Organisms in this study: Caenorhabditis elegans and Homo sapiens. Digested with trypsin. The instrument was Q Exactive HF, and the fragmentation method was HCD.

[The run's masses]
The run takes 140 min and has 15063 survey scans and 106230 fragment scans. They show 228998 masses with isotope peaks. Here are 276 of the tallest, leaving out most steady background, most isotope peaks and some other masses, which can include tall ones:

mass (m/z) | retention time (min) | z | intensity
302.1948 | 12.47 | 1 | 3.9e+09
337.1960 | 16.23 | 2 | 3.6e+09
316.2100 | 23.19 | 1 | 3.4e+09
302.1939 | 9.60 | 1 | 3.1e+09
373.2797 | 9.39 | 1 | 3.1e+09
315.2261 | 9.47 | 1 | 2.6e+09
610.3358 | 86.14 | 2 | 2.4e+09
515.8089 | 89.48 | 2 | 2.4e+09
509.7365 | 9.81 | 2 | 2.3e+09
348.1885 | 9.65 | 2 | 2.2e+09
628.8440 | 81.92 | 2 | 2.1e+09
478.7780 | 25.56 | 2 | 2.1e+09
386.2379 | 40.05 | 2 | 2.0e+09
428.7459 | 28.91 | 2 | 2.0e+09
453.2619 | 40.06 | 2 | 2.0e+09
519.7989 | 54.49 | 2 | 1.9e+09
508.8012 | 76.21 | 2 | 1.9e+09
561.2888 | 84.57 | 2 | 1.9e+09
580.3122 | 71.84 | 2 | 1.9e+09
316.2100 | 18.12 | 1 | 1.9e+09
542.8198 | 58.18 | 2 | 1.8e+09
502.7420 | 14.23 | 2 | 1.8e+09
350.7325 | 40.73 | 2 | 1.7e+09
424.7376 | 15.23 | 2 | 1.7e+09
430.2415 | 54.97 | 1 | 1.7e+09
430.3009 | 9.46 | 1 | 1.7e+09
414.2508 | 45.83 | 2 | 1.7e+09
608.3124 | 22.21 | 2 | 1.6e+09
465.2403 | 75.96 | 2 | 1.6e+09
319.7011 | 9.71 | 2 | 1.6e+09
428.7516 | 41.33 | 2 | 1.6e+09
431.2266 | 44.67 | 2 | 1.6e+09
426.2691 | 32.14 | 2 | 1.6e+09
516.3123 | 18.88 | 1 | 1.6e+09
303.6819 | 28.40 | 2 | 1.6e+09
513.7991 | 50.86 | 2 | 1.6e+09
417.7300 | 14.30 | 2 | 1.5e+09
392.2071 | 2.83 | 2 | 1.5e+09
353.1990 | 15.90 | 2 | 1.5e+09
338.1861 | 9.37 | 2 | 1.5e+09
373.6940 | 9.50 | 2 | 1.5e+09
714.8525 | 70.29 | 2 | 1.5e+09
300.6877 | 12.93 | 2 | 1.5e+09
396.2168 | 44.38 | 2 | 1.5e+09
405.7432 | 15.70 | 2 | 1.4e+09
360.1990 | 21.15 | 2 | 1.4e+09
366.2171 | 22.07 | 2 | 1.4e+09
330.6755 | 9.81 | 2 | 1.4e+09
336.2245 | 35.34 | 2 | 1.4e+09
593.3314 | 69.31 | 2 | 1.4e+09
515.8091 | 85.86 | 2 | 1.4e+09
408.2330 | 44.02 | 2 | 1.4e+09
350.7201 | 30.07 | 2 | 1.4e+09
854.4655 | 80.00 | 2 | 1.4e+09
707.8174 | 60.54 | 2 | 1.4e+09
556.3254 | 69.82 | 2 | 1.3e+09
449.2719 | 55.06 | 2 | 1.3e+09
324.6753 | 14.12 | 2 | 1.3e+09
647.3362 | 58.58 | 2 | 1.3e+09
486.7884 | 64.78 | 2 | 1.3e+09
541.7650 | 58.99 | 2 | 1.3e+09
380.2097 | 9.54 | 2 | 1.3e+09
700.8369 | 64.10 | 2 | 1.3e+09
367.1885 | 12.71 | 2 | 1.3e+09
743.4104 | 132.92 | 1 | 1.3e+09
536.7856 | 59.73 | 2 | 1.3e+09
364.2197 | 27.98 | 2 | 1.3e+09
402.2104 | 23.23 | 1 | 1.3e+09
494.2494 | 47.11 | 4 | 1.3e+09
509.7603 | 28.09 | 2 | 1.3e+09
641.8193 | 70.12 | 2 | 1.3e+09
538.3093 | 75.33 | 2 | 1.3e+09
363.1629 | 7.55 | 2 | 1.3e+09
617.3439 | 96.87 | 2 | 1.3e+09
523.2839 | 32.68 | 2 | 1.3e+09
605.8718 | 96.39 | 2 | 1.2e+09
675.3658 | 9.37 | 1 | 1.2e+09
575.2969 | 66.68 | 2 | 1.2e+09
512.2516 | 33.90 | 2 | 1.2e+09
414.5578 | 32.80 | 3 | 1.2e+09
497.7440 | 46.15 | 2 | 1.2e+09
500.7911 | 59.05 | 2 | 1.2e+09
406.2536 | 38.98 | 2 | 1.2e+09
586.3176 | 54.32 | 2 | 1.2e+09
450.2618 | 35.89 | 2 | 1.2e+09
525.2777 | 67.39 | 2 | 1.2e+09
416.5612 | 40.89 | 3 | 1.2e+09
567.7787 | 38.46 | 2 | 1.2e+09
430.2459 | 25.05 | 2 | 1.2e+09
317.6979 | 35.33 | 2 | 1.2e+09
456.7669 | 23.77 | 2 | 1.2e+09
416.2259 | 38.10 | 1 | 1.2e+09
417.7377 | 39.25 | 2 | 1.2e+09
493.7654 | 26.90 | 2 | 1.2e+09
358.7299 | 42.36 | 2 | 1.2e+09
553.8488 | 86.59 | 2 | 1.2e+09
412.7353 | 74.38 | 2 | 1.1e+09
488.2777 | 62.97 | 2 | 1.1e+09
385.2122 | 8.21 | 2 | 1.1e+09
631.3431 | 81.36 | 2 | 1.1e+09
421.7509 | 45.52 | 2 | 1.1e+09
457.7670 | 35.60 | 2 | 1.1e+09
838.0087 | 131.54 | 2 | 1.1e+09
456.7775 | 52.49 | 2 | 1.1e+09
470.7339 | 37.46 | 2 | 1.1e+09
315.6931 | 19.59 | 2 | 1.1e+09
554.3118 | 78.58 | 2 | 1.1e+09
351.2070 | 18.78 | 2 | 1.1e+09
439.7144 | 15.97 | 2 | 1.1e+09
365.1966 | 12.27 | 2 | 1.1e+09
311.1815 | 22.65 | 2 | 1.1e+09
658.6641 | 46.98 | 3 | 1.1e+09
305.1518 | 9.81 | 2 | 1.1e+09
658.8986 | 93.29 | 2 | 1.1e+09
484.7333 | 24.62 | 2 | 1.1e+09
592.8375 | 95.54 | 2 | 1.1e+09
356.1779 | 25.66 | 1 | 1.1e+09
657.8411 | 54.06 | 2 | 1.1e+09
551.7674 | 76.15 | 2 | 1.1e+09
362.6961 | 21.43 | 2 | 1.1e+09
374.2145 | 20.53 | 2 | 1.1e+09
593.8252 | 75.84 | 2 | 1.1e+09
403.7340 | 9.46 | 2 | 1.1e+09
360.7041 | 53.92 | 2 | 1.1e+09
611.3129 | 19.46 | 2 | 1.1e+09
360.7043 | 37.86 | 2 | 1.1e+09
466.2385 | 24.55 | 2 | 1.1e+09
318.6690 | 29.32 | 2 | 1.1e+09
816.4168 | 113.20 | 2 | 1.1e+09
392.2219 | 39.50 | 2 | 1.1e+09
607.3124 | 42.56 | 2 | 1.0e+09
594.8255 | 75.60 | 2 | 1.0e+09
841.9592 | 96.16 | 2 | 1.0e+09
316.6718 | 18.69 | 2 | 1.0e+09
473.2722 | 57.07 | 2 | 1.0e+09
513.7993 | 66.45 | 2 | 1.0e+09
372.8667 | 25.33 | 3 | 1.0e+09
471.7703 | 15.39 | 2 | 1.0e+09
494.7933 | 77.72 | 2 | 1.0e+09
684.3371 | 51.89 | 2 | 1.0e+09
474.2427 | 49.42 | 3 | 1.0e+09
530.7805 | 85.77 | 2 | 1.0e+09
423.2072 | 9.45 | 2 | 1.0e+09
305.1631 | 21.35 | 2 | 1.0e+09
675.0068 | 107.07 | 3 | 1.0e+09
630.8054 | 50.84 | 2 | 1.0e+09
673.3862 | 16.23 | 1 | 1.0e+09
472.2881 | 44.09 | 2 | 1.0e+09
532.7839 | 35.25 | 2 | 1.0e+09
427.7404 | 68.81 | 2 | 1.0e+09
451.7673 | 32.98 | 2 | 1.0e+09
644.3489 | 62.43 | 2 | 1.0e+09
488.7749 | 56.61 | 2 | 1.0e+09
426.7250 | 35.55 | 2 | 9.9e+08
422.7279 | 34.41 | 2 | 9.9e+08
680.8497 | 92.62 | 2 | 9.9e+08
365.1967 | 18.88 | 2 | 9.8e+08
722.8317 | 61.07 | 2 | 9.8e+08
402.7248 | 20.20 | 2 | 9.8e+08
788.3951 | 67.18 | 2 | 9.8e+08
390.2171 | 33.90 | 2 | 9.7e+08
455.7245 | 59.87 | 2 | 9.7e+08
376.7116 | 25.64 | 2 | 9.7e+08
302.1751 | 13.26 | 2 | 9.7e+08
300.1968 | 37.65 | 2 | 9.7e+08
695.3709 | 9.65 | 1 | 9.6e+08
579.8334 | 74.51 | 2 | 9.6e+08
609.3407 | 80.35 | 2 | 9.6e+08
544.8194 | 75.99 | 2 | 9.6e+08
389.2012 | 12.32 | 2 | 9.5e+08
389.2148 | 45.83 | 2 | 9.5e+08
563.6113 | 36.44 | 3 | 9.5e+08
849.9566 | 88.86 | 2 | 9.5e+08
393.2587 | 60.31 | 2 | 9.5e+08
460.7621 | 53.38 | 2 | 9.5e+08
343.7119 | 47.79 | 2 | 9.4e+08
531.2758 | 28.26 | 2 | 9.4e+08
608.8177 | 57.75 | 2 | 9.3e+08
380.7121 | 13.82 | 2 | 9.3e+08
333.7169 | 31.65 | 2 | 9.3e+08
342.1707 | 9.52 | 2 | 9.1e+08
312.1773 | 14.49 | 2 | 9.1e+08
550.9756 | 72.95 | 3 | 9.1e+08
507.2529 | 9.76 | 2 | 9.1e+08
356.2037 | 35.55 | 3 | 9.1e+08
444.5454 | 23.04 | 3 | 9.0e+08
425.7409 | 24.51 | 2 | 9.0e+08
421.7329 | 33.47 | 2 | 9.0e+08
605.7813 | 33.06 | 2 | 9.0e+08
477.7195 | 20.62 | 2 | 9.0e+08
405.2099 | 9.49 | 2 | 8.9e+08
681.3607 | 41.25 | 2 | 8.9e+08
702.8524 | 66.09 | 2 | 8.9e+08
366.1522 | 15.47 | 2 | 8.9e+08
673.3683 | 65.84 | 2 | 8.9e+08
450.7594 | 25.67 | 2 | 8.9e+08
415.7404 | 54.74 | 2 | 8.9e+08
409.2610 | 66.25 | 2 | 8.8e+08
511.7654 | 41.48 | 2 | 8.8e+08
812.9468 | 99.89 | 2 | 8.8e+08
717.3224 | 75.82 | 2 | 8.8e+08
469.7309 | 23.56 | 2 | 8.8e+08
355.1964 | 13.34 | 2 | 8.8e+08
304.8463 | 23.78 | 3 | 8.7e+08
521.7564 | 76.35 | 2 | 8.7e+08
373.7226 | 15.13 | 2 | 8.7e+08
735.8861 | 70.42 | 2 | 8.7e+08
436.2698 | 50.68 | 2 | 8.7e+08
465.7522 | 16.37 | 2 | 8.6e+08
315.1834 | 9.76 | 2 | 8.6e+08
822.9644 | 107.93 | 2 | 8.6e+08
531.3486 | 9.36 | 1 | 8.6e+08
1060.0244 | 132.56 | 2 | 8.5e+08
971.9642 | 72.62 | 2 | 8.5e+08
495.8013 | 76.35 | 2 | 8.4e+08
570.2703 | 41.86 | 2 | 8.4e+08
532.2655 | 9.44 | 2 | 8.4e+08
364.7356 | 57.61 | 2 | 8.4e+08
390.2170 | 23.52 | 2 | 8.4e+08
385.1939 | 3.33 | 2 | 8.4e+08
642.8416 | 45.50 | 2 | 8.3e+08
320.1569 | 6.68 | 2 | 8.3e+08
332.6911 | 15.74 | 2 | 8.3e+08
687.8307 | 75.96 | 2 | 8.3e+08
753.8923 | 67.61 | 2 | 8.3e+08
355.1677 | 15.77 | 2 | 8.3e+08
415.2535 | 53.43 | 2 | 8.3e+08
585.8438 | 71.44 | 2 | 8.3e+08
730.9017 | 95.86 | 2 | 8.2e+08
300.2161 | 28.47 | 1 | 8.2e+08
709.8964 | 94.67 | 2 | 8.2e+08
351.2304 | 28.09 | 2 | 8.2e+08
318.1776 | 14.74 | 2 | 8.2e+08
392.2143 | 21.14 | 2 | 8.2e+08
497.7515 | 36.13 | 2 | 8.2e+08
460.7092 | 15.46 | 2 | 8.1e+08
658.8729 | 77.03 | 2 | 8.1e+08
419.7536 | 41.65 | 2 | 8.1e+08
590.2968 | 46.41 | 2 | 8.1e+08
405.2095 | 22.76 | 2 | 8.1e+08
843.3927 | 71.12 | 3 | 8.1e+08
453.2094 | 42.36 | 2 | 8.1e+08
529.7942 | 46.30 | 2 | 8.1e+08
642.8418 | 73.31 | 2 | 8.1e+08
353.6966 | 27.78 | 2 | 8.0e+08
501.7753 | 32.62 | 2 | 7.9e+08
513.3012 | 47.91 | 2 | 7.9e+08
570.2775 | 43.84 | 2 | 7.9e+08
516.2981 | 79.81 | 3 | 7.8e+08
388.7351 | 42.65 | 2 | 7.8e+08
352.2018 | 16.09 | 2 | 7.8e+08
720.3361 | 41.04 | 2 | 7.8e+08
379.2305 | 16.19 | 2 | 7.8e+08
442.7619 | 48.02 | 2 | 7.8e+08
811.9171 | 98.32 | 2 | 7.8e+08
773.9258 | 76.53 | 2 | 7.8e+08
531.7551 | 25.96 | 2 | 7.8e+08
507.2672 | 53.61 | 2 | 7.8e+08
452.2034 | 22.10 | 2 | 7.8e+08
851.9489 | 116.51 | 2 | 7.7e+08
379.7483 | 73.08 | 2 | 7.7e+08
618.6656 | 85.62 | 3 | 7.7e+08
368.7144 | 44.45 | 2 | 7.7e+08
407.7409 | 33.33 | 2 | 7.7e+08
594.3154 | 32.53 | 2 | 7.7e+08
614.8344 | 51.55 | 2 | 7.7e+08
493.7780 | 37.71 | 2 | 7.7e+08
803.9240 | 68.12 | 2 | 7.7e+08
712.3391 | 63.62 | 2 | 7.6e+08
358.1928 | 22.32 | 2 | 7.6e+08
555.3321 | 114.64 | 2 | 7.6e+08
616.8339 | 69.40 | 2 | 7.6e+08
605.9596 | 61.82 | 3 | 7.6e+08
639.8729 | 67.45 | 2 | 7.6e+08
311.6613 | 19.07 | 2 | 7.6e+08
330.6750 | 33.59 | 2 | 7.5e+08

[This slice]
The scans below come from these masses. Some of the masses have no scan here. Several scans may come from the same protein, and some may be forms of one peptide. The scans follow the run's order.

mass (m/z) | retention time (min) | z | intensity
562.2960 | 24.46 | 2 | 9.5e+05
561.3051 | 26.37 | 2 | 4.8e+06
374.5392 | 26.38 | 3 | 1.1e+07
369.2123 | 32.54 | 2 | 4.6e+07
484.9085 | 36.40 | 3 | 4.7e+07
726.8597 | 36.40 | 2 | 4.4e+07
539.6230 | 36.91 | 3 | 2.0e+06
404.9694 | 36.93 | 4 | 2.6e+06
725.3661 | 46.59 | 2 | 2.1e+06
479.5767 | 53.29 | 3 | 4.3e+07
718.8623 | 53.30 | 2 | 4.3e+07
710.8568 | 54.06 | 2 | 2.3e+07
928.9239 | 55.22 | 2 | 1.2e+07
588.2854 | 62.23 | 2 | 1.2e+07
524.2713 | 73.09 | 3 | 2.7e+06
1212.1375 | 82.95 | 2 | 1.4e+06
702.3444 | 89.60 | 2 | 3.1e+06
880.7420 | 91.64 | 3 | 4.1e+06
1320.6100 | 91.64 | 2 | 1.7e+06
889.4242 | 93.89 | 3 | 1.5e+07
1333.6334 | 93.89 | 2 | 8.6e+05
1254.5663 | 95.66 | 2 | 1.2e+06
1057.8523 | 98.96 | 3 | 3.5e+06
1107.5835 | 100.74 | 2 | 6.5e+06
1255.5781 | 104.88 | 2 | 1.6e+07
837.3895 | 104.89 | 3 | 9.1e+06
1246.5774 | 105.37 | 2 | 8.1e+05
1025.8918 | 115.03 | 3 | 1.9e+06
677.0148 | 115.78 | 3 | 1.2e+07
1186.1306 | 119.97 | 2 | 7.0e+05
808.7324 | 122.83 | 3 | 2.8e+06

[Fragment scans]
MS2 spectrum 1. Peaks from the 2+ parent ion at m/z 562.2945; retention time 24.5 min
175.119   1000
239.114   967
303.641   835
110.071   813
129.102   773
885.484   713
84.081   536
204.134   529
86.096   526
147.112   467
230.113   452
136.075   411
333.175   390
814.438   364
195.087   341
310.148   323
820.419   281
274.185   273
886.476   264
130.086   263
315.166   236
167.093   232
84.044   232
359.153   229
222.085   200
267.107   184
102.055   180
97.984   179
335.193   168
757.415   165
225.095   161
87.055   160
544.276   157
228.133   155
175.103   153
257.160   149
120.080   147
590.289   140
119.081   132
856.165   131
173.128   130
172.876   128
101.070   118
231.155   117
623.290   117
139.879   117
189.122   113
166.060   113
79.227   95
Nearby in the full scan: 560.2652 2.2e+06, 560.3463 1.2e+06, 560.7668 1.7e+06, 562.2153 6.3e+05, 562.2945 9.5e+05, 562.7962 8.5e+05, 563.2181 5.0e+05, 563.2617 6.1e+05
Fragment matches: 175.119 -> y1; 274.185 -> y2; 757.415 -> y7; 814.438 -> y8; 885.484 -> y9; 239.114 -> b2; 310.148 -> b3; 257.160 -> y2-NH3; 84.044 -> immonium E-H2O; 86.096 -> immonium L/I; 102.055 -> immonium E; 110.071 -> immonium H
Top hit: THAGPSLGEVR, probability 99%
Source protein: Programmed cell death protein 7 (PDCD7, Q8N8D1, Homo sapiens)

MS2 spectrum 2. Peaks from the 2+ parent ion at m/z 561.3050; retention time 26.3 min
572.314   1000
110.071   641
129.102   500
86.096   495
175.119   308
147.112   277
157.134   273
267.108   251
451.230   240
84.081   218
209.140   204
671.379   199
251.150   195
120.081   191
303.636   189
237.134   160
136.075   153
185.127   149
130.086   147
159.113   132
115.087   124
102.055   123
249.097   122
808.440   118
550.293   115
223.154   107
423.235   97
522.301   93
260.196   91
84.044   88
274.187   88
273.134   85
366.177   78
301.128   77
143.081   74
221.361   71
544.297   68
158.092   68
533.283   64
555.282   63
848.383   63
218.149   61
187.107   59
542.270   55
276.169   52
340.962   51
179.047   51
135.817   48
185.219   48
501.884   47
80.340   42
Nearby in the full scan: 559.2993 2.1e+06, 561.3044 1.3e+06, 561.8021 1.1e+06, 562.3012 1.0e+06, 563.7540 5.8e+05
Fragment matches: 175.119 -> y1; 274.187 -> y2; 572.314 -> y5; 671.379 -> y6; 808.440 -> y7; 185.127 -> b2; 451.230 -> b4; 550.293 -> b5; 158.092 -> y1-NH3; 555.282 -> y5-NH3; 157.134 -> a2; 423.235 -> a4; 522.301 -> a5; 159.113 -> int(SV-CO); 187.107 -> int(SV); 209.140 -> int(HV-CO); 237.134 -> int(HV); 249.097 -> int(EH-H2O); 267.108 -> int(EH); 366.177 -> int(EHV); 84.044 -> immonium E-H2O; 86.096 -> immonium L/I; 102.055 -> immonium E; 110.071 -> immonium H
Top hit: ALEHVPNSVR, probability 99%
Source protein: Pre-mRNA-processing factor 6 (PRPF6, O94906, Homo sapiens)

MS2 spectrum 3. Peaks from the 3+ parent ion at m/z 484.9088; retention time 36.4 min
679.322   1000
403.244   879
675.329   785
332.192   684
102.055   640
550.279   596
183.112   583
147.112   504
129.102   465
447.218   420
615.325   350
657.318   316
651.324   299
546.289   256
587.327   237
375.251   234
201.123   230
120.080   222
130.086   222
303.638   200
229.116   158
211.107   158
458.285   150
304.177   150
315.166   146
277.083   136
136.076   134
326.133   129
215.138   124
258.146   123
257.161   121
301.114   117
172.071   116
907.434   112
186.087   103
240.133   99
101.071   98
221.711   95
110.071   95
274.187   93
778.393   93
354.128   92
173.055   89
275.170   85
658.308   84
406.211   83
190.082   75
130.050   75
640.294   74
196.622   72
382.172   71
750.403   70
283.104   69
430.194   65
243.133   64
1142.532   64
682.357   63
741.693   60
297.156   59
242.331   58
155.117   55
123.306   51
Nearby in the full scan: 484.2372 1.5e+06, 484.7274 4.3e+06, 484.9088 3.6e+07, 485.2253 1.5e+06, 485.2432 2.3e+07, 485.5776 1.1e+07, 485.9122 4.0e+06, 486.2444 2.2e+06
Fragment matches: 147.112 -> y1; 275.170 -> y2; 332.192 -> y3; 447.218 -> y4; 546.289 -> y5; 675.329 -> y6; 304.177 -> b2; 403.244 -> b3; 550.279 -> b4; 679.322 -> b5; 778.393 -> b6; 907.434 -> b7; 129.102 -> y1-H2O; 130.086 -> y1-NH3; 257.161 -> y2-H2O; 258.146 -> y2-NH3; 315.166 -> y3-NH3; 430.194 -> y4-NH3; 657.318 -> y6-H2O; 658.308 -> y6-NH3; 640.294 -> y11-NH3(2+); 615.325 -> b5-CH4SO; 375.251 -> a3; 651.324 -> a5; 173.055 -> int(DG); 186.087 -> int(GQ); 201.123 -> int(EV-CO); 211.107 -> int(EV-H2O); 229.116 -> int(EV); 277.083 -> int(M[Oxidation]E); 301.114 -> int(DGQ); 101.071 -> immonium Q; 102.055 -> immonium E; 120.080 -> immonium F
Top hit: RFVM[Oxidation]EVEVDGQK, probability 99%
Source protein: Interleukin enhancer-binding factor 3 (ILF3, Q12906, Homo sapiens) (or a close relative)

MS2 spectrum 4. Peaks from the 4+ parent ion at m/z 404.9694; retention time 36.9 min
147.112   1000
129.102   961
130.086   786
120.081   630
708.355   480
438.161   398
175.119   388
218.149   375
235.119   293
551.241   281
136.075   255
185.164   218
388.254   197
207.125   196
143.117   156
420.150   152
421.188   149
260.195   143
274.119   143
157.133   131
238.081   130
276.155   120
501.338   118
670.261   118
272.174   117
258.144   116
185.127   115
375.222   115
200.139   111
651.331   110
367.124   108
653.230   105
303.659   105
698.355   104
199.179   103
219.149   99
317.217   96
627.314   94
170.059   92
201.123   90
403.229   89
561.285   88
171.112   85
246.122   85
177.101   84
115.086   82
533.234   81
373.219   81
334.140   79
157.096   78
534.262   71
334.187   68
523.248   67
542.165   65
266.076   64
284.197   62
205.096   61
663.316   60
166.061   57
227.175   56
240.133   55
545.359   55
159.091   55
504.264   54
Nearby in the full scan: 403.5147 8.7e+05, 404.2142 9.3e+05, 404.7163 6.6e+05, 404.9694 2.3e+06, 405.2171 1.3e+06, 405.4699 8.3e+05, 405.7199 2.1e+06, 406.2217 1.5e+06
Fragment matches: 147.112 -> y1; 218.149 -> y2; 317.217 -> y3; 388.254 -> y4; 501.338 -> y5; 670.261 -> b5; 129.102 -> y1-H2O; 130.086 -> y1-NH3; 200.139 -> y2-H2O; 201.123 -> y2-NH3; 653.230 -> b5-NH3; 284.197 -> int(LAV); 334.187 -> int(PHV); 542.165 -> int(C[Carbamidomethyl]EHD)
Top hit: KC[Carbamidomethyl]EHDPHVLLAVAK, probability 90%
Source protein: Pre-mRNA-processing factor 6 (PRPF6, O94906, Homo sapiens)
Likely also present: VGFEVEK, 2+, precursor 404.21. Ions: 157.096 -> b2; 276.155 -> y2; 375.222 -> y3; 504.264 -> y4; 651.331 -> y5; 708.355 -> y6

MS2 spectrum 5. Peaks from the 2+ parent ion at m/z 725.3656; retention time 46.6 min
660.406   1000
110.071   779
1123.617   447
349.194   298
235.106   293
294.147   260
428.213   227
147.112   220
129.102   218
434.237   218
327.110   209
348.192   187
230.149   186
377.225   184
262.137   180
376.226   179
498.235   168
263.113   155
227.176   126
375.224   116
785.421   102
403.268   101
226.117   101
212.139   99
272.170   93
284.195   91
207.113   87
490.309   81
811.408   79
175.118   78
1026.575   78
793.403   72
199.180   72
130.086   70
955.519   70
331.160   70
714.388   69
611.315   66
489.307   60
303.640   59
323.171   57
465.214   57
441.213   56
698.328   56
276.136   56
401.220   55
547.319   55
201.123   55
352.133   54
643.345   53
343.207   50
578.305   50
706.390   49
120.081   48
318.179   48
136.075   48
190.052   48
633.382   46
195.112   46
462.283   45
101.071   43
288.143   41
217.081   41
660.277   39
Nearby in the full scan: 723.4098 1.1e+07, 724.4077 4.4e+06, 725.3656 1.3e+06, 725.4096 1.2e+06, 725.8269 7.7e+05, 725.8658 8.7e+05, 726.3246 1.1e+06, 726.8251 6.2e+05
Fragment matches: 175.118 -> y1; 272.170 -> y2; 643.345 -> y7; 714.388 -> y8; 785.421 -> y9; 955.519 -> y11; 1026.575 -> y12; 1123.617 -> y13; 190.052 -> b1; 327.110 -> b2; 263.113 -> b2-CH4SO; 226.117 -> int(PAG); 110.071 -> immonium H
Top hit: [Acetyl]-M[Oxidation]HPAGLAAAAAGTPR, probability 99%
Source protein: Protein YIF1B (YIF1B, Q5BJH7, Homo sapiens)

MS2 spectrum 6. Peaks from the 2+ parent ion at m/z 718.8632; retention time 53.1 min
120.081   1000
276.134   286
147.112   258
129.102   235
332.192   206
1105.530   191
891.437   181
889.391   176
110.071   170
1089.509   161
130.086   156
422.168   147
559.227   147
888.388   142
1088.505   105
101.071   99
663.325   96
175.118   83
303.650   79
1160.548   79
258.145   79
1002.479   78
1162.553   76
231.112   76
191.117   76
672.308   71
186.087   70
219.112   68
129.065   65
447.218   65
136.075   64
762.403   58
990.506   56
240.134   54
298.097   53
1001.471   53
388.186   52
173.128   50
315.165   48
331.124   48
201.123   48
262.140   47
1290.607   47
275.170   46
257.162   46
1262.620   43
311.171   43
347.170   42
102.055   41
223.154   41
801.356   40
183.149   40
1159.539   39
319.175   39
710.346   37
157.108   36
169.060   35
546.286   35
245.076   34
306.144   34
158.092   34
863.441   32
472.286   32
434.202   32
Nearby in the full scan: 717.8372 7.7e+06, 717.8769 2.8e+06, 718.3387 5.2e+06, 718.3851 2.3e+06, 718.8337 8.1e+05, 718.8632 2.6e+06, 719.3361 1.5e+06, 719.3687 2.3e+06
Against scan 3, the neutral mass is about 15.99 Da lighter. Shared peaks include scan 3's y1, y2, y3, y4 and y5. Shifted by that mass: that scan's b5 to 663.325, b7 to 891.437.
Fragment matches: 147.112 -> y1; 275.170 -> y2; 332.192 -> y3; 447.218 -> y4; 546.286 -> y5; 663.325 -> b5; 891.437 -> b7; 990.506 -> b8; 1105.530 -> b9; 1162.553 -> b10; 1290.607 -> b11; 129.102 -> y1-H2O; 130.086 -> y1-NH3; 257.162 -> y2-H2O; 258.145 -> y2-NH3; 315.165 -> y3-NH3; 1088.505 -> b9-NH3; 863.441 -> a7; 1262.620 -> a11; 710.346 -> prec-NH3(2+); 158.092 -> int(GQ-CO); 186.087 -> int(GQ); 101.071 -> immonium Q; 102.055 -> immonium E; 120.081 -> immonium F
Top hit: RFVMEVEVDGQK, probability 99%
Source protein: Interleukin enhancer-binding factor 3 (ILF3, Q12906, Homo sapiens) (or a close relative)
Likely also present: GAFASLSELHC[Carbamidomethyl]DK, 2+, precursor 717.84. Ions: 129.065 -> b2; 262.140 -> y2; 276.134 -> b3; 347.170 -> b4; 422.168 -> y3; 434.202 -> b5; 559.227 -> y4; 672.308 -> y5; 801.356 -> y6; 888.388 -> y7; 1001.471 -> y8; 1159.539 -> y10

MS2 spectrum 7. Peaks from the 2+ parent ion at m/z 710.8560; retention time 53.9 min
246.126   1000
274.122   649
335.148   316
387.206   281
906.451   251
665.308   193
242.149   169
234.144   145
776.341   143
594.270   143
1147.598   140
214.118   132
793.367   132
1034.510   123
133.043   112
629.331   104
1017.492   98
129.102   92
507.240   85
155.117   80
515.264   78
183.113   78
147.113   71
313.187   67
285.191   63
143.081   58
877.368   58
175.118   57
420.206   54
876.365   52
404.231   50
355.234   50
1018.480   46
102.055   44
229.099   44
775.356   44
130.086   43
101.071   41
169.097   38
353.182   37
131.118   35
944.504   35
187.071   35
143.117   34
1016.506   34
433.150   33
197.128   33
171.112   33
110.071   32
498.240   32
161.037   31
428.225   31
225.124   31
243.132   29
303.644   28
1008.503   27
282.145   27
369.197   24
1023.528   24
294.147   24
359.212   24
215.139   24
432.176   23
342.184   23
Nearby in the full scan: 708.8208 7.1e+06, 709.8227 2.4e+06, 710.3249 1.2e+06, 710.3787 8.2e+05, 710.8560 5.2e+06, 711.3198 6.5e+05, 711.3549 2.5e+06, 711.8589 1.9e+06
Fragment matches: 147.113 -> y1; 234.144 -> y2; 420.206 -> y4; 507.240 -> y5; 594.270 -> y6; 665.308 -> y7; 793.367 -> y8; 906.451 -> y9; 1034.510 -> y10; 1147.598 -> y11; 274.122 -> b2; 387.206 -> b3; 515.264 -> b4; 129.102 -> y1-H2O; 130.086 -> y1-NH3; 775.356 -> y8-H2O; 776.341 -> y8-NH3; 1016.506 -> y10-H2O; 1017.492 -> y10-NH3; 369.197 -> b3-H2O; 498.240 -> b4-NH3; 133.043 -> a1; 246.126 -> a2; 359.212 -> a3; 187.071 -> int(GE); 242.149 -> int(LQ); 313.187 -> int(IQA); 355.234 -> int(LLQ); 101.071 -> immonium Q; 102.055 -> immonium E
Top hit: C[Carbamidomethyl]LLQIQASSGESK, probability 99%
Source protein: Mitochondrial carnitine/acylcarnitine carrier protein (SLC25A20, O43772, Homo sapiens)

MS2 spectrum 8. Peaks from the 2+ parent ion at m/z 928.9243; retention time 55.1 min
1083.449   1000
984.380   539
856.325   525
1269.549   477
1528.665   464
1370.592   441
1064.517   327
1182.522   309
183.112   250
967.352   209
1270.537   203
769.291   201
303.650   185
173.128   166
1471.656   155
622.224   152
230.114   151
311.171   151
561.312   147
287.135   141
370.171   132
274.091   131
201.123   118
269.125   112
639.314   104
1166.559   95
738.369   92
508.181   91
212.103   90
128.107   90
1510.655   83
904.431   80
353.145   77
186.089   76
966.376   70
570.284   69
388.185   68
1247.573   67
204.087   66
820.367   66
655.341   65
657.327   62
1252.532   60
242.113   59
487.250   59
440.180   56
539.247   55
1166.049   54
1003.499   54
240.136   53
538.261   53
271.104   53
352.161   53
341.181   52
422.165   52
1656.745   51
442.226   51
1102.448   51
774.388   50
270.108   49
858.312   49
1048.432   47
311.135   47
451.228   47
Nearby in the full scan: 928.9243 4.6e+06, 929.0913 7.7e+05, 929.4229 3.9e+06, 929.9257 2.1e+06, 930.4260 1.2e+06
Fragment matches: 622.224 -> y5; 769.291 -> y6; 856.325 -> y7; 984.380 -> y8; 1083.449 -> y9; 1182.522 -> y10; 1269.549 -> y11; 1370.592 -> y12; 1471.656 -> y13; 1528.665 -> y14; 201.123 -> b2; 487.250 -> b5; 966.376 -> y8-H2O; 967.352 -> y8-NH3; 1252.532 -> y11-NH3; 1510.655 -> y14-H2O; 183.112 -> b2-H2O; 311.171 -> b3-H2O; 570.284 -> b6-H2O; 657.327 -> b7-H2O; 173.128 -> a2; 186.089 -> int(QG); 212.103 -> int(TQ-H2O); 230.114 -> int(TQ); 269.125 -> int(TQG-H2O); 287.135 -> int(TQG); 388.185 -> int(TQGT)
Top hit: VTQGTTSVVQSFN[Deamidated]RGDC[Carbamidomethyl], probability 45%

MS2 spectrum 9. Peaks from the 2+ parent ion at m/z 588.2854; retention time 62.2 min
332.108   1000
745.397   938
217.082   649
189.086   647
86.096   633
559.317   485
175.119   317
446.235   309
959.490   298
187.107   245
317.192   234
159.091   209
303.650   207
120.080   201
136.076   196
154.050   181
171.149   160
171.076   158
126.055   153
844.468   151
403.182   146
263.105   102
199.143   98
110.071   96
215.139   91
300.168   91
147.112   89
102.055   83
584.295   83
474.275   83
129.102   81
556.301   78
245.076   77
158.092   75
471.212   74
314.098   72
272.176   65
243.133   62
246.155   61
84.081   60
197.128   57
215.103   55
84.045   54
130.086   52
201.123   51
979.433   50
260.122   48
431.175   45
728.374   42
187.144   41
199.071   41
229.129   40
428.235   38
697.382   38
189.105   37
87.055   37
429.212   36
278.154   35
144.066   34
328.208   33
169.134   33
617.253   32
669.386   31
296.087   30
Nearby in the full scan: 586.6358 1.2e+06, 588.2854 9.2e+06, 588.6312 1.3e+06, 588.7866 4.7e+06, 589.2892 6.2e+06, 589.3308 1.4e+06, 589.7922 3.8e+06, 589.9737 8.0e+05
Fragment matches: 175.119 -> y1; 246.155 -> y2; 317.192 -> y3; 446.235 -> y4; 559.317 -> y5; 745.397 -> y6; 844.468 -> y7; 959.490 -> y8; 217.082 -> b2; 332.108 -> b3; 431.175 -> b4; 617.253 -> b5; 158.092 -> y1-NH3; 229.129 -> y2-NH3; 300.168 -> y3-NH3; 429.212 -> y4-NH3; 728.374 -> y6-NH3; 199.071 -> b2-H2O; 314.098 -> b3-H2O; 189.086 -> a2; 403.182 -> a4; 187.107 -> int(DV-CO); 215.103 -> int(DV); 215.139 -> int(LE-CO); 243.133 -> int(LE); 245.076 -> int(ED); 84.045 -> immonium E-H2O; 86.096 -> immonium L/I; 102.055 -> immonium E; 159.091 -> immonium W
Top hit: SEDVWLEAAR, probability 99%
Source protein: Pre-mRNA-processing factor 6 (PRPF6, O94906, Homo sapiens)

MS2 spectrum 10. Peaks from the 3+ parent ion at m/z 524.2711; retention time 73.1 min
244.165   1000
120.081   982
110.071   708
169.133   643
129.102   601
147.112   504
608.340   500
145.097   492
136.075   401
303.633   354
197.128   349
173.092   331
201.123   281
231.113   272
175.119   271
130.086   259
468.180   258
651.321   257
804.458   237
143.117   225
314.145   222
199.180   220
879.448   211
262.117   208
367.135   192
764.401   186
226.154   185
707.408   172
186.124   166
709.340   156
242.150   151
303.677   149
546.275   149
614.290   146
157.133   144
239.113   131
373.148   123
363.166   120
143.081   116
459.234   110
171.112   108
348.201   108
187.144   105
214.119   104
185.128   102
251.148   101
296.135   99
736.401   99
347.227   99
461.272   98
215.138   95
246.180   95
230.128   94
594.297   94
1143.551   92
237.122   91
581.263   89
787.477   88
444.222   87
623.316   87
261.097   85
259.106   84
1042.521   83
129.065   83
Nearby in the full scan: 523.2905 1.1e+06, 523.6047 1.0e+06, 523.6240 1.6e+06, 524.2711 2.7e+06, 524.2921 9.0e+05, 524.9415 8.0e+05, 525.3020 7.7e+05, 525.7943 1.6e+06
Fragment matches: 175.119 -> y1; 230.128 -> y3(2+); 546.275 -> y4; 709.340 -> y5; 879.448 -> y7; 1042.521 -> y8; 1143.551 -> y9; 173.092 -> b2; 145.097 -> a2; 214.119 -> int(AAA); 110.071 -> immonium H; 120.081 -> immonium F; 136.075 -> immonium Y
Top hit: TAAALTYGLYSFHR, probability 85%
Source protein: HIG1 domain family member 2A, mitochondrial (HIGD2A, Q9BW72, Homo sapiens)

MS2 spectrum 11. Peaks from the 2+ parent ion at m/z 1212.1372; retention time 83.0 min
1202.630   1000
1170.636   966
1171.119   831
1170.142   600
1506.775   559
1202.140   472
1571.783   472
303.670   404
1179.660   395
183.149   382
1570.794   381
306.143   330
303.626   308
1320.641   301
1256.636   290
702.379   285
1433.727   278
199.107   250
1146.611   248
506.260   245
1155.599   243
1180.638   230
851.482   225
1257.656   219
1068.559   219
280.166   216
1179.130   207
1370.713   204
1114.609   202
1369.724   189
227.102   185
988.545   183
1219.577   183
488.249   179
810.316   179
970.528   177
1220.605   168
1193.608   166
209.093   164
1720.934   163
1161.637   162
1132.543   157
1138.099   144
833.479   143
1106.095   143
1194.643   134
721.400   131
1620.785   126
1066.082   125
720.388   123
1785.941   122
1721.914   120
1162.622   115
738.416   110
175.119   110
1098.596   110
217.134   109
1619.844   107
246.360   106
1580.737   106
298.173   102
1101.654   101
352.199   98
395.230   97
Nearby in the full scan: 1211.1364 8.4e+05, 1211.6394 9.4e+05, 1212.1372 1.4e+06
Fragment matches: 1219.577 -> y10; 1320.641 -> y11; 1433.727 -> y12; 1570.794 -> y13; 1146.611 -> y20(2+); 227.102 -> b2; 738.416 -> b7; 851.482 -> b8; 988.545 -> b9; 1138.099 -> b20(2+); 1068.559 -> y9-CH4SO; 1155.599 -> y10-CH4SO; 1369.724 -> y12-CH4SO; 1114.609 -> y20-CH4SO(2+); 209.093 -> b2-H2O; 306.143 -> b3-H2O; 506.260 -> b5-H2O; 720.388 -> b7-H2O; 833.479 -> b8-H2O; 970.528 -> b9-H2O; 199.107 -> a2; 1179.130 -> prec-CH4SO(2+); 1202.140 -> prec-H2O(2+); 1202.630 -> prec-NH3(2+); 352.199 -> int(TIH); 395.230 -> int(PPLS)
Top hit: EPPLSLTIHLTSPVVREEM[Oxidation]EK picked at isotope +2, probability 90%
Source protein: Interleukin enhancer-binding factor 3 (ILF3, Q12906, Homo sapiens)

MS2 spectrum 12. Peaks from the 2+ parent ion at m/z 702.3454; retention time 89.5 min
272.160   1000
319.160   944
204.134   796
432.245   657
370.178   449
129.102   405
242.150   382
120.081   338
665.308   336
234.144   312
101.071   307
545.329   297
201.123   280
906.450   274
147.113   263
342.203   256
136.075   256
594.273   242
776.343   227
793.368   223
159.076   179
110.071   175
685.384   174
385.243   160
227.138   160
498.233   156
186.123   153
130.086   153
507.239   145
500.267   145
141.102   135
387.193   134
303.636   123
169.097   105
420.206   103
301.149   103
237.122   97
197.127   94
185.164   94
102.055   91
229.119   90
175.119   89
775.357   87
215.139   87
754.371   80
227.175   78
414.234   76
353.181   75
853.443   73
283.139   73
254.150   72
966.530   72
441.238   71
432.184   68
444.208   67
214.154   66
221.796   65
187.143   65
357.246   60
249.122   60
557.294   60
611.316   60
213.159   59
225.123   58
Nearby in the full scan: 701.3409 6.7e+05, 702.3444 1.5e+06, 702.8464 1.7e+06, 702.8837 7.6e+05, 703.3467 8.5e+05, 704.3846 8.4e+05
Compared with scan 7, the neutral mass is about 17.02 Da lighter. The peaks in common include scan 7's y1, y2, y4, y5, y6, y7, y8 and y9. Moved by the same mass: scan 7's b3 to 370.178, b4 to 498.233.
Fragment matches: 147.113 -> y1; 234.144 -> y2; 420.206 -> y4; 507.239 -> y5; 594.273 -> y6; 665.308 -> y7; 793.368 -> y8; 906.450 -> y9; 370.178 -> b3; 498.233 -> b4; 611.316 -> b5; 129.102 -> y1-H2O; 130.086 -> y1-NH3; 775.357 -> y8-H2O; 776.343 -> y8-NH3; 101.071 -> immonium Q; 102.055 -> immonium E
Top hit: C[Pyro-carbamidomethyl]LLQIQASSGESK, probability 70%
Source protein: Mitochondrial carnitine/acylcarnitine carrier protein (SLC25A20, O43772, Homo sapiens), if the peptide is right

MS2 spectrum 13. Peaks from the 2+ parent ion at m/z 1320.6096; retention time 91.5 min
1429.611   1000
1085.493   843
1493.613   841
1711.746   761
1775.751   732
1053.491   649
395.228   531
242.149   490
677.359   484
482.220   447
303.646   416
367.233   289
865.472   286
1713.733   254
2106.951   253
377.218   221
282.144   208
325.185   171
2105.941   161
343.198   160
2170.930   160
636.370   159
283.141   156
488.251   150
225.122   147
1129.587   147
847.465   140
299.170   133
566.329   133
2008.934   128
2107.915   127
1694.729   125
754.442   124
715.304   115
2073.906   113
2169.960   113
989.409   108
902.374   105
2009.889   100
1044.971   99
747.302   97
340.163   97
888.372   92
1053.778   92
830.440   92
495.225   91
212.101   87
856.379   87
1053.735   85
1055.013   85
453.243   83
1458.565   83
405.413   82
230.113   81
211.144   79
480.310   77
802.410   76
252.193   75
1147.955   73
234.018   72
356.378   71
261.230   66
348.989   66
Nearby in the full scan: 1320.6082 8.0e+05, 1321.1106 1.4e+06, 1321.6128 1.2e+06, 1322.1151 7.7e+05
Fragment matches: 482.220 -> y3; 902.374 -> y7; 989.409 -> y8; 1493.613 -> y12; 747.302 -> y12(2+); 1775.751 -> y15; 888.372 -> y15(2+); 2169.960 -> y19; 1085.493 -> y19(2+); 242.149 -> b2; 343.198 -> b3; 865.472 -> b8; 1429.611 -> y12-CH4SO; 1711.746 -> y15-CH4SO; 856.379 -> y15-CH4SO(2+); 1053.491 -> y19-CH4SO(2+); 225.122 -> b2-NH3; 325.185 -> b3-H2O; 453.243 -> b4-H2O; 847.465 -> b8-H2O; 1129.587 -> b11-H2O; 282.144 -> int(PPS); 283.141 -> int(PGQ); 395.228 -> int(PPSL)
Top hit: LQTQPPSLPGQPPM[Oxidation]YSGTFDC[Carbamidomethyl]FR, probability 90%
Source protein: Mitochondrial carnitine/acylcarnitine carrier protein (SLC25A20, O43772, Homo sapiens)

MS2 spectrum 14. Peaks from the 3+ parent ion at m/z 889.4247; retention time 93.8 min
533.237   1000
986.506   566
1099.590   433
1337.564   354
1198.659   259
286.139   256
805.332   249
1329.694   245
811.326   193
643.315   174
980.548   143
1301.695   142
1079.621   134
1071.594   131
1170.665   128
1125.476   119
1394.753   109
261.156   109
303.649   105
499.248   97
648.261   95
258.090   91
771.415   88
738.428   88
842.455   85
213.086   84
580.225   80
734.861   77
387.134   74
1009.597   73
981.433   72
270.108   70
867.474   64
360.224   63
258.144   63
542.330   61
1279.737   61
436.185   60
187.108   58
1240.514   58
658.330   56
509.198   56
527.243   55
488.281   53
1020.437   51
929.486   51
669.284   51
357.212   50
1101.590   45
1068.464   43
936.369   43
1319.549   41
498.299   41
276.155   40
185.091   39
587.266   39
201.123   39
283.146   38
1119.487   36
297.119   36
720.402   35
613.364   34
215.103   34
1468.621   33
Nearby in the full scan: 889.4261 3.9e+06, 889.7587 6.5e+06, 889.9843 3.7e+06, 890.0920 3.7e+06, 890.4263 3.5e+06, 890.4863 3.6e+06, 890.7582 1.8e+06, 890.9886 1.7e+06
Fragment matches: 276.155 -> y2; 436.185 -> y3; 533.237 -> y4; 648.261 -> y5; 811.326 -> y6; 981.433 -> y8; 1068.464 -> y9; 1125.476 -> y10; 1240.514 -> y11; 1337.564 -> y12; 669.284 -> y12(2+); 498.299 -> b4; 658.330 -> b5; 771.415 -> b6; 842.455 -> b7; 929.486 -> b8; 986.506 -> b9; 1099.590 -> b10; 1198.659 -> b11; 1329.694 -> b12; 258.144 -> y2-H2O; 1319.549 -> y12-H2O; 1071.594 -> a10; 1170.665 -> a11; 1301.695 -> a12; 185.091 -> int(PD-CO); 213.086 -> int(PD); 258.090 -> int(PC[Carbamidomethyl]); 270.108 -> int(PDG); 357.212 -> int(SGIV); 387.134 -> int(PC[Carbamidomethyl]E); 527.243 -> int(PDGSGI)
Top hit: RVLEC[Carbamidomethyl]LASGIVMPDGSGIYDPC[Carbamidomethyl]EK, probability 99%
Source protein: Interleukin enhancer-binding factor 3 (ILF3, Q12906, Homo sapiens)
Likely also present: GLDVDSLVIEHIQVNK, 2+, precursor 889.98. Ions: 261.156 -> y2; 286.139 -> b3; 360.224 -> y3; 488.281 -> y4; 587.266 -> b6; 738.428 -> y6; 980.548 -> y8; 1079.621 -> y9; 1279.737 -> y11; 1394.753 -> y12

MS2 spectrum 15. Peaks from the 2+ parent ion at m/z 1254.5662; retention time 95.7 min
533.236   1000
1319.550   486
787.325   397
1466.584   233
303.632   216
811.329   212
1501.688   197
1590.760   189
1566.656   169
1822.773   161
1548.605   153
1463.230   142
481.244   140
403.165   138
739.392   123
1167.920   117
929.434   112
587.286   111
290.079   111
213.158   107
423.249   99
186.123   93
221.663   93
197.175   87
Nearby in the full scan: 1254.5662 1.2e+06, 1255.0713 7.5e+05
Fragment matches: 533.236 -> y4; 811.329 -> y6; 1319.550 -> y12; 1466.584 -> y13; 1822.773 -> y17; 213.158 -> b2; 290.079 -> int(EC[Carbamidomethyl]); 403.165 -> int(LEC[Carbamidomethyl])
Top hit: VLEC[Carbamidomethyl]LASGIVM[Oxidation]PD[Dehydrated]GSGIYDPC[Carbamidomethyl]EK, probability 30%; else VLEC[Carbamidomethyl]LASGIVM[Oxidation]PDGS[Dehydrated]GIYDPC[Carbamidomethyl]EK, probability 5%
Source protein: Interleukin enhancer-binding factor 3 (ILF3, Q12906, Homo sapiens), if the peptide is right

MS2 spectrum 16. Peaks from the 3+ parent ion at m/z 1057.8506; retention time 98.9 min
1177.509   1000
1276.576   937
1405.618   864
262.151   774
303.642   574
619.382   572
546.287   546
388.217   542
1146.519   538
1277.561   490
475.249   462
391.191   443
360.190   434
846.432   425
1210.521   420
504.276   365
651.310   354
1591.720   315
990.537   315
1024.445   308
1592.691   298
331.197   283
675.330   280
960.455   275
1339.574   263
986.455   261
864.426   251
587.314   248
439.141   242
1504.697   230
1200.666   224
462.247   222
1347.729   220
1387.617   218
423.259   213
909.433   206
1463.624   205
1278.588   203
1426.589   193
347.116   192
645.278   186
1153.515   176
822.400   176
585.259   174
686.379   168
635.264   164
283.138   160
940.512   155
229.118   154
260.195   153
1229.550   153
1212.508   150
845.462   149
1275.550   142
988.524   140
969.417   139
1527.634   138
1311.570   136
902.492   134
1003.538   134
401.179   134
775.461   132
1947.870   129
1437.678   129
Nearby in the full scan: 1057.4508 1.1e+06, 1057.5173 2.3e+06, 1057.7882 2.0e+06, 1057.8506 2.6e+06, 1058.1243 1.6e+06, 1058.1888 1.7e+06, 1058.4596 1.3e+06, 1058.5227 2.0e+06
Fragment matches: 331.197 -> y3; 388.217 -> y4; 475.249 -> y5; 546.287 -> y6; 675.330 -> y7; 822.400 -> y8; 909.433 -> y9; 1277.561 -> y13; 1592.691 -> y16; 990.537 -> b10; 1200.666 -> b12; 1347.729 -> b13; 988.524 -> b19-H2O(2+); 1504.697 -> b30-NH3(2+)
Top hit: LVSQTGPVHAPIFTMSVEVDGN[Ammonia-loss]SFEASGPSK, probability 35%
Source protein: Interleukin enhancer-binding factor 3 (ILF3, Q12906, Homo sapiens), if the peptide is right

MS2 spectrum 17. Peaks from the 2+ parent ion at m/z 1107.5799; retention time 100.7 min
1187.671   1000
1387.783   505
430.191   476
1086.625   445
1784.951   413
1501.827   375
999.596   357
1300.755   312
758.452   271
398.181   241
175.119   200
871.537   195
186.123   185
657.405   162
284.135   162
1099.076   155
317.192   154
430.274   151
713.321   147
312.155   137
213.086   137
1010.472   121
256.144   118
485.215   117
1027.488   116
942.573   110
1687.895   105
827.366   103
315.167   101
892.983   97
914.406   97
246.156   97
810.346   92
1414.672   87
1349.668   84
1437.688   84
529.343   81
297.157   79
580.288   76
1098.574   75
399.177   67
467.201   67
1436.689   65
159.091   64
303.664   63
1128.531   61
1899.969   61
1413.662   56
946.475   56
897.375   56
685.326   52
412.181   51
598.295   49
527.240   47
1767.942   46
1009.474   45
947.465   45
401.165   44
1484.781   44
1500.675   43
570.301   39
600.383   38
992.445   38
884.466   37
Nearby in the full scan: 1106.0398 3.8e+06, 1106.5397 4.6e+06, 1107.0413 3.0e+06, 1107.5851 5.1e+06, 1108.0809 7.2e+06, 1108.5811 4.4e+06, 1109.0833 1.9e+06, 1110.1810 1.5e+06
Fragment matches: 175.119 -> y1; 246.156 -> y2; 317.192 -> y3; 430.274 -> y4; 529.343 -> y5; 600.383 -> y6; 657.405 -> y7; 758.452 -> y8; 871.537 -> y9; 942.573 -> y10; 999.596 -> y11; 1086.625 -> y12; 1187.671 -> y13; 1300.755 -> y14; 1387.783 -> y15; 1501.827 -> y16; 1687.895 -> y17; 1784.951 -> y18; 892.983 -> y18(2+); 1899.969 -> y19; 186.123 -> b2; 315.167 -> b3; 430.191 -> b4; 527.240 -> b5; 713.321 -> b6; 827.366 -> b7; 914.406 -> b8; 1027.488 -> b9; 1128.531 -> b10; 1484.781 -> y16-NH3; 1767.942 -> y18-NH3; 884.466 -> y18-NH3(2+); 297.157 -> b3-H2O; 412.181 -> b4-H2O; 810.346 -> b7-NH3; 897.375 -> b8-NH3; 1009.474 -> b9-H2O; 1010.472 -> b9-NH3; 685.326 -> a6; 1098.574 -> prec-H2O(2+); 1099.076 -> prec-NH3(2+); 213.086 -> int(DP); 398.181 -> int(PWN); 485.215 -> int(PWNS); 598.295 -> int(PWNSI); 159.091 -> immonium W
Top hit: GKEDPWNSITSGALTGAVLAAR, probability 99%
Source protein: Mitochondrial import inner membrane translocase subunit Tim17-B (TIMM17B, O60830, Homo sapiens)

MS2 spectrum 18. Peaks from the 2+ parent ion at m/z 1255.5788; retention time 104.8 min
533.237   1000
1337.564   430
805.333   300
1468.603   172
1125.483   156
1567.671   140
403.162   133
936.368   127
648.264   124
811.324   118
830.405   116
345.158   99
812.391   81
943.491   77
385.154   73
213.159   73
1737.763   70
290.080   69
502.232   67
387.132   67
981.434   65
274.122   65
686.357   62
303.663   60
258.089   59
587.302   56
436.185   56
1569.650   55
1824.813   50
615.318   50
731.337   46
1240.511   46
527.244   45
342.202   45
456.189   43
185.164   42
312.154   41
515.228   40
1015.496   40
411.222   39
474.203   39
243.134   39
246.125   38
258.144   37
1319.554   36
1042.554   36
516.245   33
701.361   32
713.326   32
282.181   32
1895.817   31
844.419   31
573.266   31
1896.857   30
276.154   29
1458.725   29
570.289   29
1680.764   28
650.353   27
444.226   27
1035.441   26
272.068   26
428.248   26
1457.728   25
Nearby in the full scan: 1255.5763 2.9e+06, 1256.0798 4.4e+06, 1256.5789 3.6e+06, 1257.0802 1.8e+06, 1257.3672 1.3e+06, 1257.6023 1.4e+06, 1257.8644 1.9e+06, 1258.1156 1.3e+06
Compared with scan 14, the neutral mass is about 156.11 Da lighter. Shared peaks include that scan's y3, y4, y5, y6, y8, y10, y11 and y12. Moved by the same mass: that scan's b5 to 502.232 (b4 here), b6 to 615.318 (b5 here), b7 to 686.357 (b6 here), b9 to 830.405 (b8 here), b10 to 943.491 (b9 here).
Fragment matches: 276.154 -> y2; 436.185 -> y3; 533.237 -> y4; 648.264 -> y5; 811.324 -> y6; 981.434 -> y8; 1125.483 -> y10; 1240.511 -> y11; 1337.564 -> y12; 1468.603 -> y13; 1567.671 -> y14; 1680.764 -> y15; 1737.763 -> y16; 1824.813 -> y17; 213.159 -> b2; 342.202 -> b3; 502.232 -> b4; 615.318 -> b5; 686.357 -> b6; 830.405 -> b8; 943.491 -> b9; 1042.554 -> b10; 258.144 -> y2-H2O; 515.228 -> y4-H2O; 1319.554 -> y12-H2O; 812.391 -> b8-H2O; 185.164 -> a2; 243.134 -> int(LE); 246.125 -> int(C[Carbamidomethyl]L-CO); 258.089 -> int(PC[Carbamidomethyl]); 272.068 -> int(EC[Carbamidomethyl]-H2O); 274.122 -> int(C[Carbamidomethyl]L); 290.080 -> int(EC[Carbamidomethyl]); 345.158 -> int(C[Carbamidomethyl]LA); 385.154 -> int(LEC[Carbamidomethyl]-H2O); 387.132 -> int(PC[Carbamidomethyl]E); 403.162 -> int(LEC[Carbamidomethyl]); 474.203 -> int(EC[Carbamidomethyl]LA); 516.245 -> int(LEC[Carbamidomethyl]L); 527.244 -> int(PDGSGI)
Top hit: VLEC[Carbamidomethyl]LASGIVMPDGSGIYDPC[Carbamidomethyl]EK, probability 99%
Source protein: Interleukin enhancer-binding factor 3 (ILF3, Q12906, Homo sapiens)

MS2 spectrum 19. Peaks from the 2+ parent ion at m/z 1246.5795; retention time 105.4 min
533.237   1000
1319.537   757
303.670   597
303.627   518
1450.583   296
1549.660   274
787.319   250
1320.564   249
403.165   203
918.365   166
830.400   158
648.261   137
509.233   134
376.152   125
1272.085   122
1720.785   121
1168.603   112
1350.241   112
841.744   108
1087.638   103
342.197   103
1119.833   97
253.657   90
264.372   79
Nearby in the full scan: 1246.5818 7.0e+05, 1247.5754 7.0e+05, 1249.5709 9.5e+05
Fragment matches: 533.237 -> y4; 648.261 -> y5; 1319.537 -> y12; 1450.583 -> y13; 1549.660 -> y14; 342.197 -> b3; 830.400 -> b8; 509.233 -> int(PD[Dehydrated]GSGI)
Top hit: VLEC[Carbamidomethyl]LASGIVMPD[Dehydrated]GSGIYDPC[Carbamidomethyl]EK, probability 30%; else VLEC[Carbamidomethyl]LASGIVMPDGS[Dehydrated]GIYDPC[Carbamidomethyl]EK, probability 5%
Source protein: Interleukin enhancer-binding factor 3 (ILF3, Q12906, Homo sapiens), if the peptide is right

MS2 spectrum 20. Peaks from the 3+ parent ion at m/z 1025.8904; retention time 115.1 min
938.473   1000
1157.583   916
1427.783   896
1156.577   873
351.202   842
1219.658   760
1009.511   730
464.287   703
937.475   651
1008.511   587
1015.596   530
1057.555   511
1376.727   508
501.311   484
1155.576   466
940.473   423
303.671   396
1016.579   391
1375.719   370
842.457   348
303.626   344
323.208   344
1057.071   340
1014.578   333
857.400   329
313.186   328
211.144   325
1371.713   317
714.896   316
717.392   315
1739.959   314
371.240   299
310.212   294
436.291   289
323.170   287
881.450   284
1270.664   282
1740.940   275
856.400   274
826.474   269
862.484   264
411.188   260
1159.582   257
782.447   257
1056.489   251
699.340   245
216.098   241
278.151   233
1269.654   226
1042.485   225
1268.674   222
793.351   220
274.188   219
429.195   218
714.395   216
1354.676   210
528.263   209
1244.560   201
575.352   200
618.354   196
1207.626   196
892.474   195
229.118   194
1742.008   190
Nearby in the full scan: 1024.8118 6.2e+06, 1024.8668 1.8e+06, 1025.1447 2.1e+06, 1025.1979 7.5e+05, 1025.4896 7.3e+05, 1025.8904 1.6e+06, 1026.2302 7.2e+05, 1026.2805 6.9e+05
Fragment matches: 892.474 -> y8; 1427.783 -> y13; 714.395 -> y13(2+); 1739.959 -> y16; 1057.071 -> y19(2+); 1219.658 -> y22(2+); 862.484 -> b9; 1268.674 -> b25(2+); 618.354 -> b7-H2O; 714.896 -> y13(2+)+i
Top hit: ATPGPVIPEVPFEPSKPPVIEGLSPTVYR picked at isotope +2, probability 70%
Source protein: HIG1 domain family member 2A, mitochondrial (HIGD2A, Q9BW72, Homo sapiens), if the peptide is right

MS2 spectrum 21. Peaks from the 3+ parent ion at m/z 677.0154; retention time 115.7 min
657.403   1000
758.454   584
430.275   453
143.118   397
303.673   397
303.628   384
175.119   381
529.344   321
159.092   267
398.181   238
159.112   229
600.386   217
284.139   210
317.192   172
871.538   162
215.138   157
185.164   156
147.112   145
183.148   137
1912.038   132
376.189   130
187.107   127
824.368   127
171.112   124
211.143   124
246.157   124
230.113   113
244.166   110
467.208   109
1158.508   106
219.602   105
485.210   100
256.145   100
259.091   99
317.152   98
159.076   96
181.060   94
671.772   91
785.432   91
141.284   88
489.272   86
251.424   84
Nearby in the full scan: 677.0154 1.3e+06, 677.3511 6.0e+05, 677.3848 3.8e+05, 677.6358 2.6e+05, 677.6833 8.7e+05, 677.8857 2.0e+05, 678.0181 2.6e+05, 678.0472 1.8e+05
Compared with scan 17, the neutral mass is about 185.12 Da lighter. Recurring here: scan 17's y2, y3, y4, y5, y6, y7, y8 and y9.
Fragment matches: 175.119 -> y1; 246.157 -> y2; 317.192 -> y3; 430.275 -> y4; 529.344 -> y5; 600.386 -> y6; 657.403 -> y7; 758.454 -> y8; 871.538 -> y9; 1158.508 -> b11; 824.368 -> b7-H2O; 143.118 -> int(AV-CO); 159.076 -> int(TG); 171.112 -> int(AV); 215.138 -> int(IT); 230.113 -> int(TGA); 256.145 -> int(PW-CO); 284.139 -> int(PW); 398.181 -> int(PWN); 159.092 -> immonium W
Top hit: EDPWNSITSGALTGAVLAAR, probability 90%
Source protein: Mitochondrial import inner membrane translocase subunit Tim17-B (TIMM17B, O60830, Homo sapiens)

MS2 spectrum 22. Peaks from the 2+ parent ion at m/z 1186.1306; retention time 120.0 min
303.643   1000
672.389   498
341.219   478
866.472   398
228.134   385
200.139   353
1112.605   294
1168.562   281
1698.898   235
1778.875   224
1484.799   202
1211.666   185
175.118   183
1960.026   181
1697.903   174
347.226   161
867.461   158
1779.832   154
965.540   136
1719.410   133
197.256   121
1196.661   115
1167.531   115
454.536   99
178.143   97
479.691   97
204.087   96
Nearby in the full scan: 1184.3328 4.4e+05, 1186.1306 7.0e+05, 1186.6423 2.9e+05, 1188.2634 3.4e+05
Fragment matches: 347.226 -> y3; 672.389 -> y6; 866.472 -> y8; 965.540 -> y9; 1112.605 -> y10; 1211.666 -> y11; 1484.799 -> y13; 1697.903 -> y16; 228.134 -> b2; 341.219 -> b3; 1698.898 -> b17; 1778.875 -> b18-NH3; 200.139 -> a2
Top hit: NLLAGGFGGVC[Carbamidomethyl]LVFVGHPLDTVK picked at isotope +1, probability 90%
Source protein: Mitochondrial carnitine/acylcarnitine carrier protein (SLC25A20, O43772, Homo sapiens)

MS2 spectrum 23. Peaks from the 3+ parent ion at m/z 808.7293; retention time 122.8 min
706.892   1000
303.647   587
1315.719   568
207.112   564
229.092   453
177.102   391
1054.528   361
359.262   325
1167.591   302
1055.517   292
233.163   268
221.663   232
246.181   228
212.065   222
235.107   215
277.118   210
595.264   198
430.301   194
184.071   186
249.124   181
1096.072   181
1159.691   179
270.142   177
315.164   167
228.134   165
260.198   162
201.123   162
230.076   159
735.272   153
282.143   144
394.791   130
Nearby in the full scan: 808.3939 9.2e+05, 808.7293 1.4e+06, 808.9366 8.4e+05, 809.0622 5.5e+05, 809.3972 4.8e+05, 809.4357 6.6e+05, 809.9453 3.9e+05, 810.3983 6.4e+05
Fragment matches: -
Top hit: unknown

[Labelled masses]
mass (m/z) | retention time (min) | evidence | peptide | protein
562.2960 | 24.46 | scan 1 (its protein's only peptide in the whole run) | THAGPSLGEVR | PDCD7 (rests on one peptide)
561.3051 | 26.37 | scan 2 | ALEHVPNSVR | PRPF6
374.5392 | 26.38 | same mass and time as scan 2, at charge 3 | ALEHVPNSVR | PRPF6
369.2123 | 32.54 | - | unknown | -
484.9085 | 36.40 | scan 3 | RFVM[Oxidation]EVEVDGQK | ILF3 (or a close relative)
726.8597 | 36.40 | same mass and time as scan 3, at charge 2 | RFVM[Oxidation]EVEVDGQK | ILF3 (or a close relative)
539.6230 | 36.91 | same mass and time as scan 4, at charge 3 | KC[Carbamidomethyl]EHDPHVLLAVAK | PRPF6
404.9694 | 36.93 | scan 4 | KC[Carbamidomethyl]EHDPHVLLAVAK | PRPF6
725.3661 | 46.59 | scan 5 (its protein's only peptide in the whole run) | [Acetyl]-M[Oxidation]HPAGLAAAAAGTPR | YIF1B (rests on one peptide)
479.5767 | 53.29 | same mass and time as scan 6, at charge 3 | RFVMEVEVDGQK | ILF3 (or a close relative)
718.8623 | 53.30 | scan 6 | RFVMEVEVDGQK | ILF3 (or a close relative)
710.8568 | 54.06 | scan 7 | C[Carbamidomethyl]LLQIQASSGESK | SLC25A20
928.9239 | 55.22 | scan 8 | VTQGTTSVVQSFN[Deamidated]RGDC[Carbamidomethyl] (only a guess) | -
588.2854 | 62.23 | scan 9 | SEDVWLEAAR | PRPF6
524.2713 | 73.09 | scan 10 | TAAALTYGLYSFHR | HIGD2A
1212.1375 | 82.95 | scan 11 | EPPLSLTIHLTSPVVREEM[Oxidation]EK picked at isotope +2 | ILF3
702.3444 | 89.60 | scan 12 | C[Pyro-carbamidomethyl]LLQIQASSGESK (uncertain) | SLC25A20, if the peptide is right
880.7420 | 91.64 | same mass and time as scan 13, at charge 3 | LQTQPPSLPGQPPM[Oxidation]YSGTFDC[Carbamidomethyl]FR | SLC25A20
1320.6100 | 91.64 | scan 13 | LQTQPPSLPGQPPM[Oxidation]YSGTFDC[Carbamidomethyl]FR | SLC25A20
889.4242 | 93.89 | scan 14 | RVLEC[Carbamidomethyl]LASGIVMPDGSGIYDPC[Carbamidomethyl]EK | ILF3
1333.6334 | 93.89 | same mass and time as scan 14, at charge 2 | RVLEC[Carbamidomethyl]LASGIVMPDGSGIYDPC[Carbamidomethyl]EK | ILF3
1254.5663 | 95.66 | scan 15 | VLEC[Carbamidomethyl]LASGIVM[Oxidation]PD[Dehydrated]GSGIYDPC[Carbamidomethyl]EK (only a guess) | ILF3, if the peptide is right
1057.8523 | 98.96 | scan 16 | LVSQTGPVHAPIFTMSVEVDGN[Ammonia-loss]SFEASGPSK (only a guess) | ILF3, if the peptide is right
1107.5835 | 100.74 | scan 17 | GKEDPWNSITSGALTGAVLAAR | TIMM17B
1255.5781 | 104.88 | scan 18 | VLEC[Carbamidomethyl]LASGIVMPDGSGIYDPC[Carbamidomethyl]EK | ILF3
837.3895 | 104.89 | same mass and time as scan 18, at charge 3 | VLEC[Carbamidomethyl]LASGIVMPDGSGIYDPC[Carbamidomethyl]EK | ILF3
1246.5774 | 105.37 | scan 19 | VLEC[Carbamidomethyl]LASGIVMPD[Dehydrated]GSGIYDPC[Carbamidomethyl]EK (only a guess) | ILF3, if the peptide is right
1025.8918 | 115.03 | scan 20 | ATPGPVIPEVPFEPSKPPVIEGLSPTVYR picked at isotope +2 (uncertain) | HIGD2A, if the peptide is right
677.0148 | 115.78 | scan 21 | EDPWNSITSGALTGAVLAAR | TIMM17B
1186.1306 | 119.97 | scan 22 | NLLAGGFGGVC[Carbamidomethyl]LVFVGHPLDTVK picked at isotope +1 | SLC25A20
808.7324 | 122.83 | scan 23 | unknown | -

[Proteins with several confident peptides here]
- Scans 2, 4 and 9: 3 peptides of Pre-mRNA-processing factor 6 (PRPF6, O94906, Homo sapiens). These scans cover residues 342-351, 396-405 and 836-849 of its 941 residues.
- Scans 3, 6, 11, 14 and 18: 4 peptides of Interleukin enhancer-binding factor 3 (ILF3, Q12906, Homo sapiens). These scans cover residues 162-182, 274-297 and 554-565 of its 894 residues. 1 of the peptides could also come from a close relative. Scans 15, 16 and 19 may belong here too.
- Scans 7, 13 and 22: 3 peptides of Mitochondrial carnitine/acylcarnitine carrier protein (SLC25A20, O43772, Homo sapiens). These scans cover residues 13-35, 38-60 and 136-148 of its 301 residues. Scan 12 may belong here too.
- Scans 17 and 21: 2 peptides of Mitochondrial import inner membrane translocase subunit Tim17-B (TIMM17B, O60830, Homo sapiens). These scans cover residues 85-106 of its 172 residues.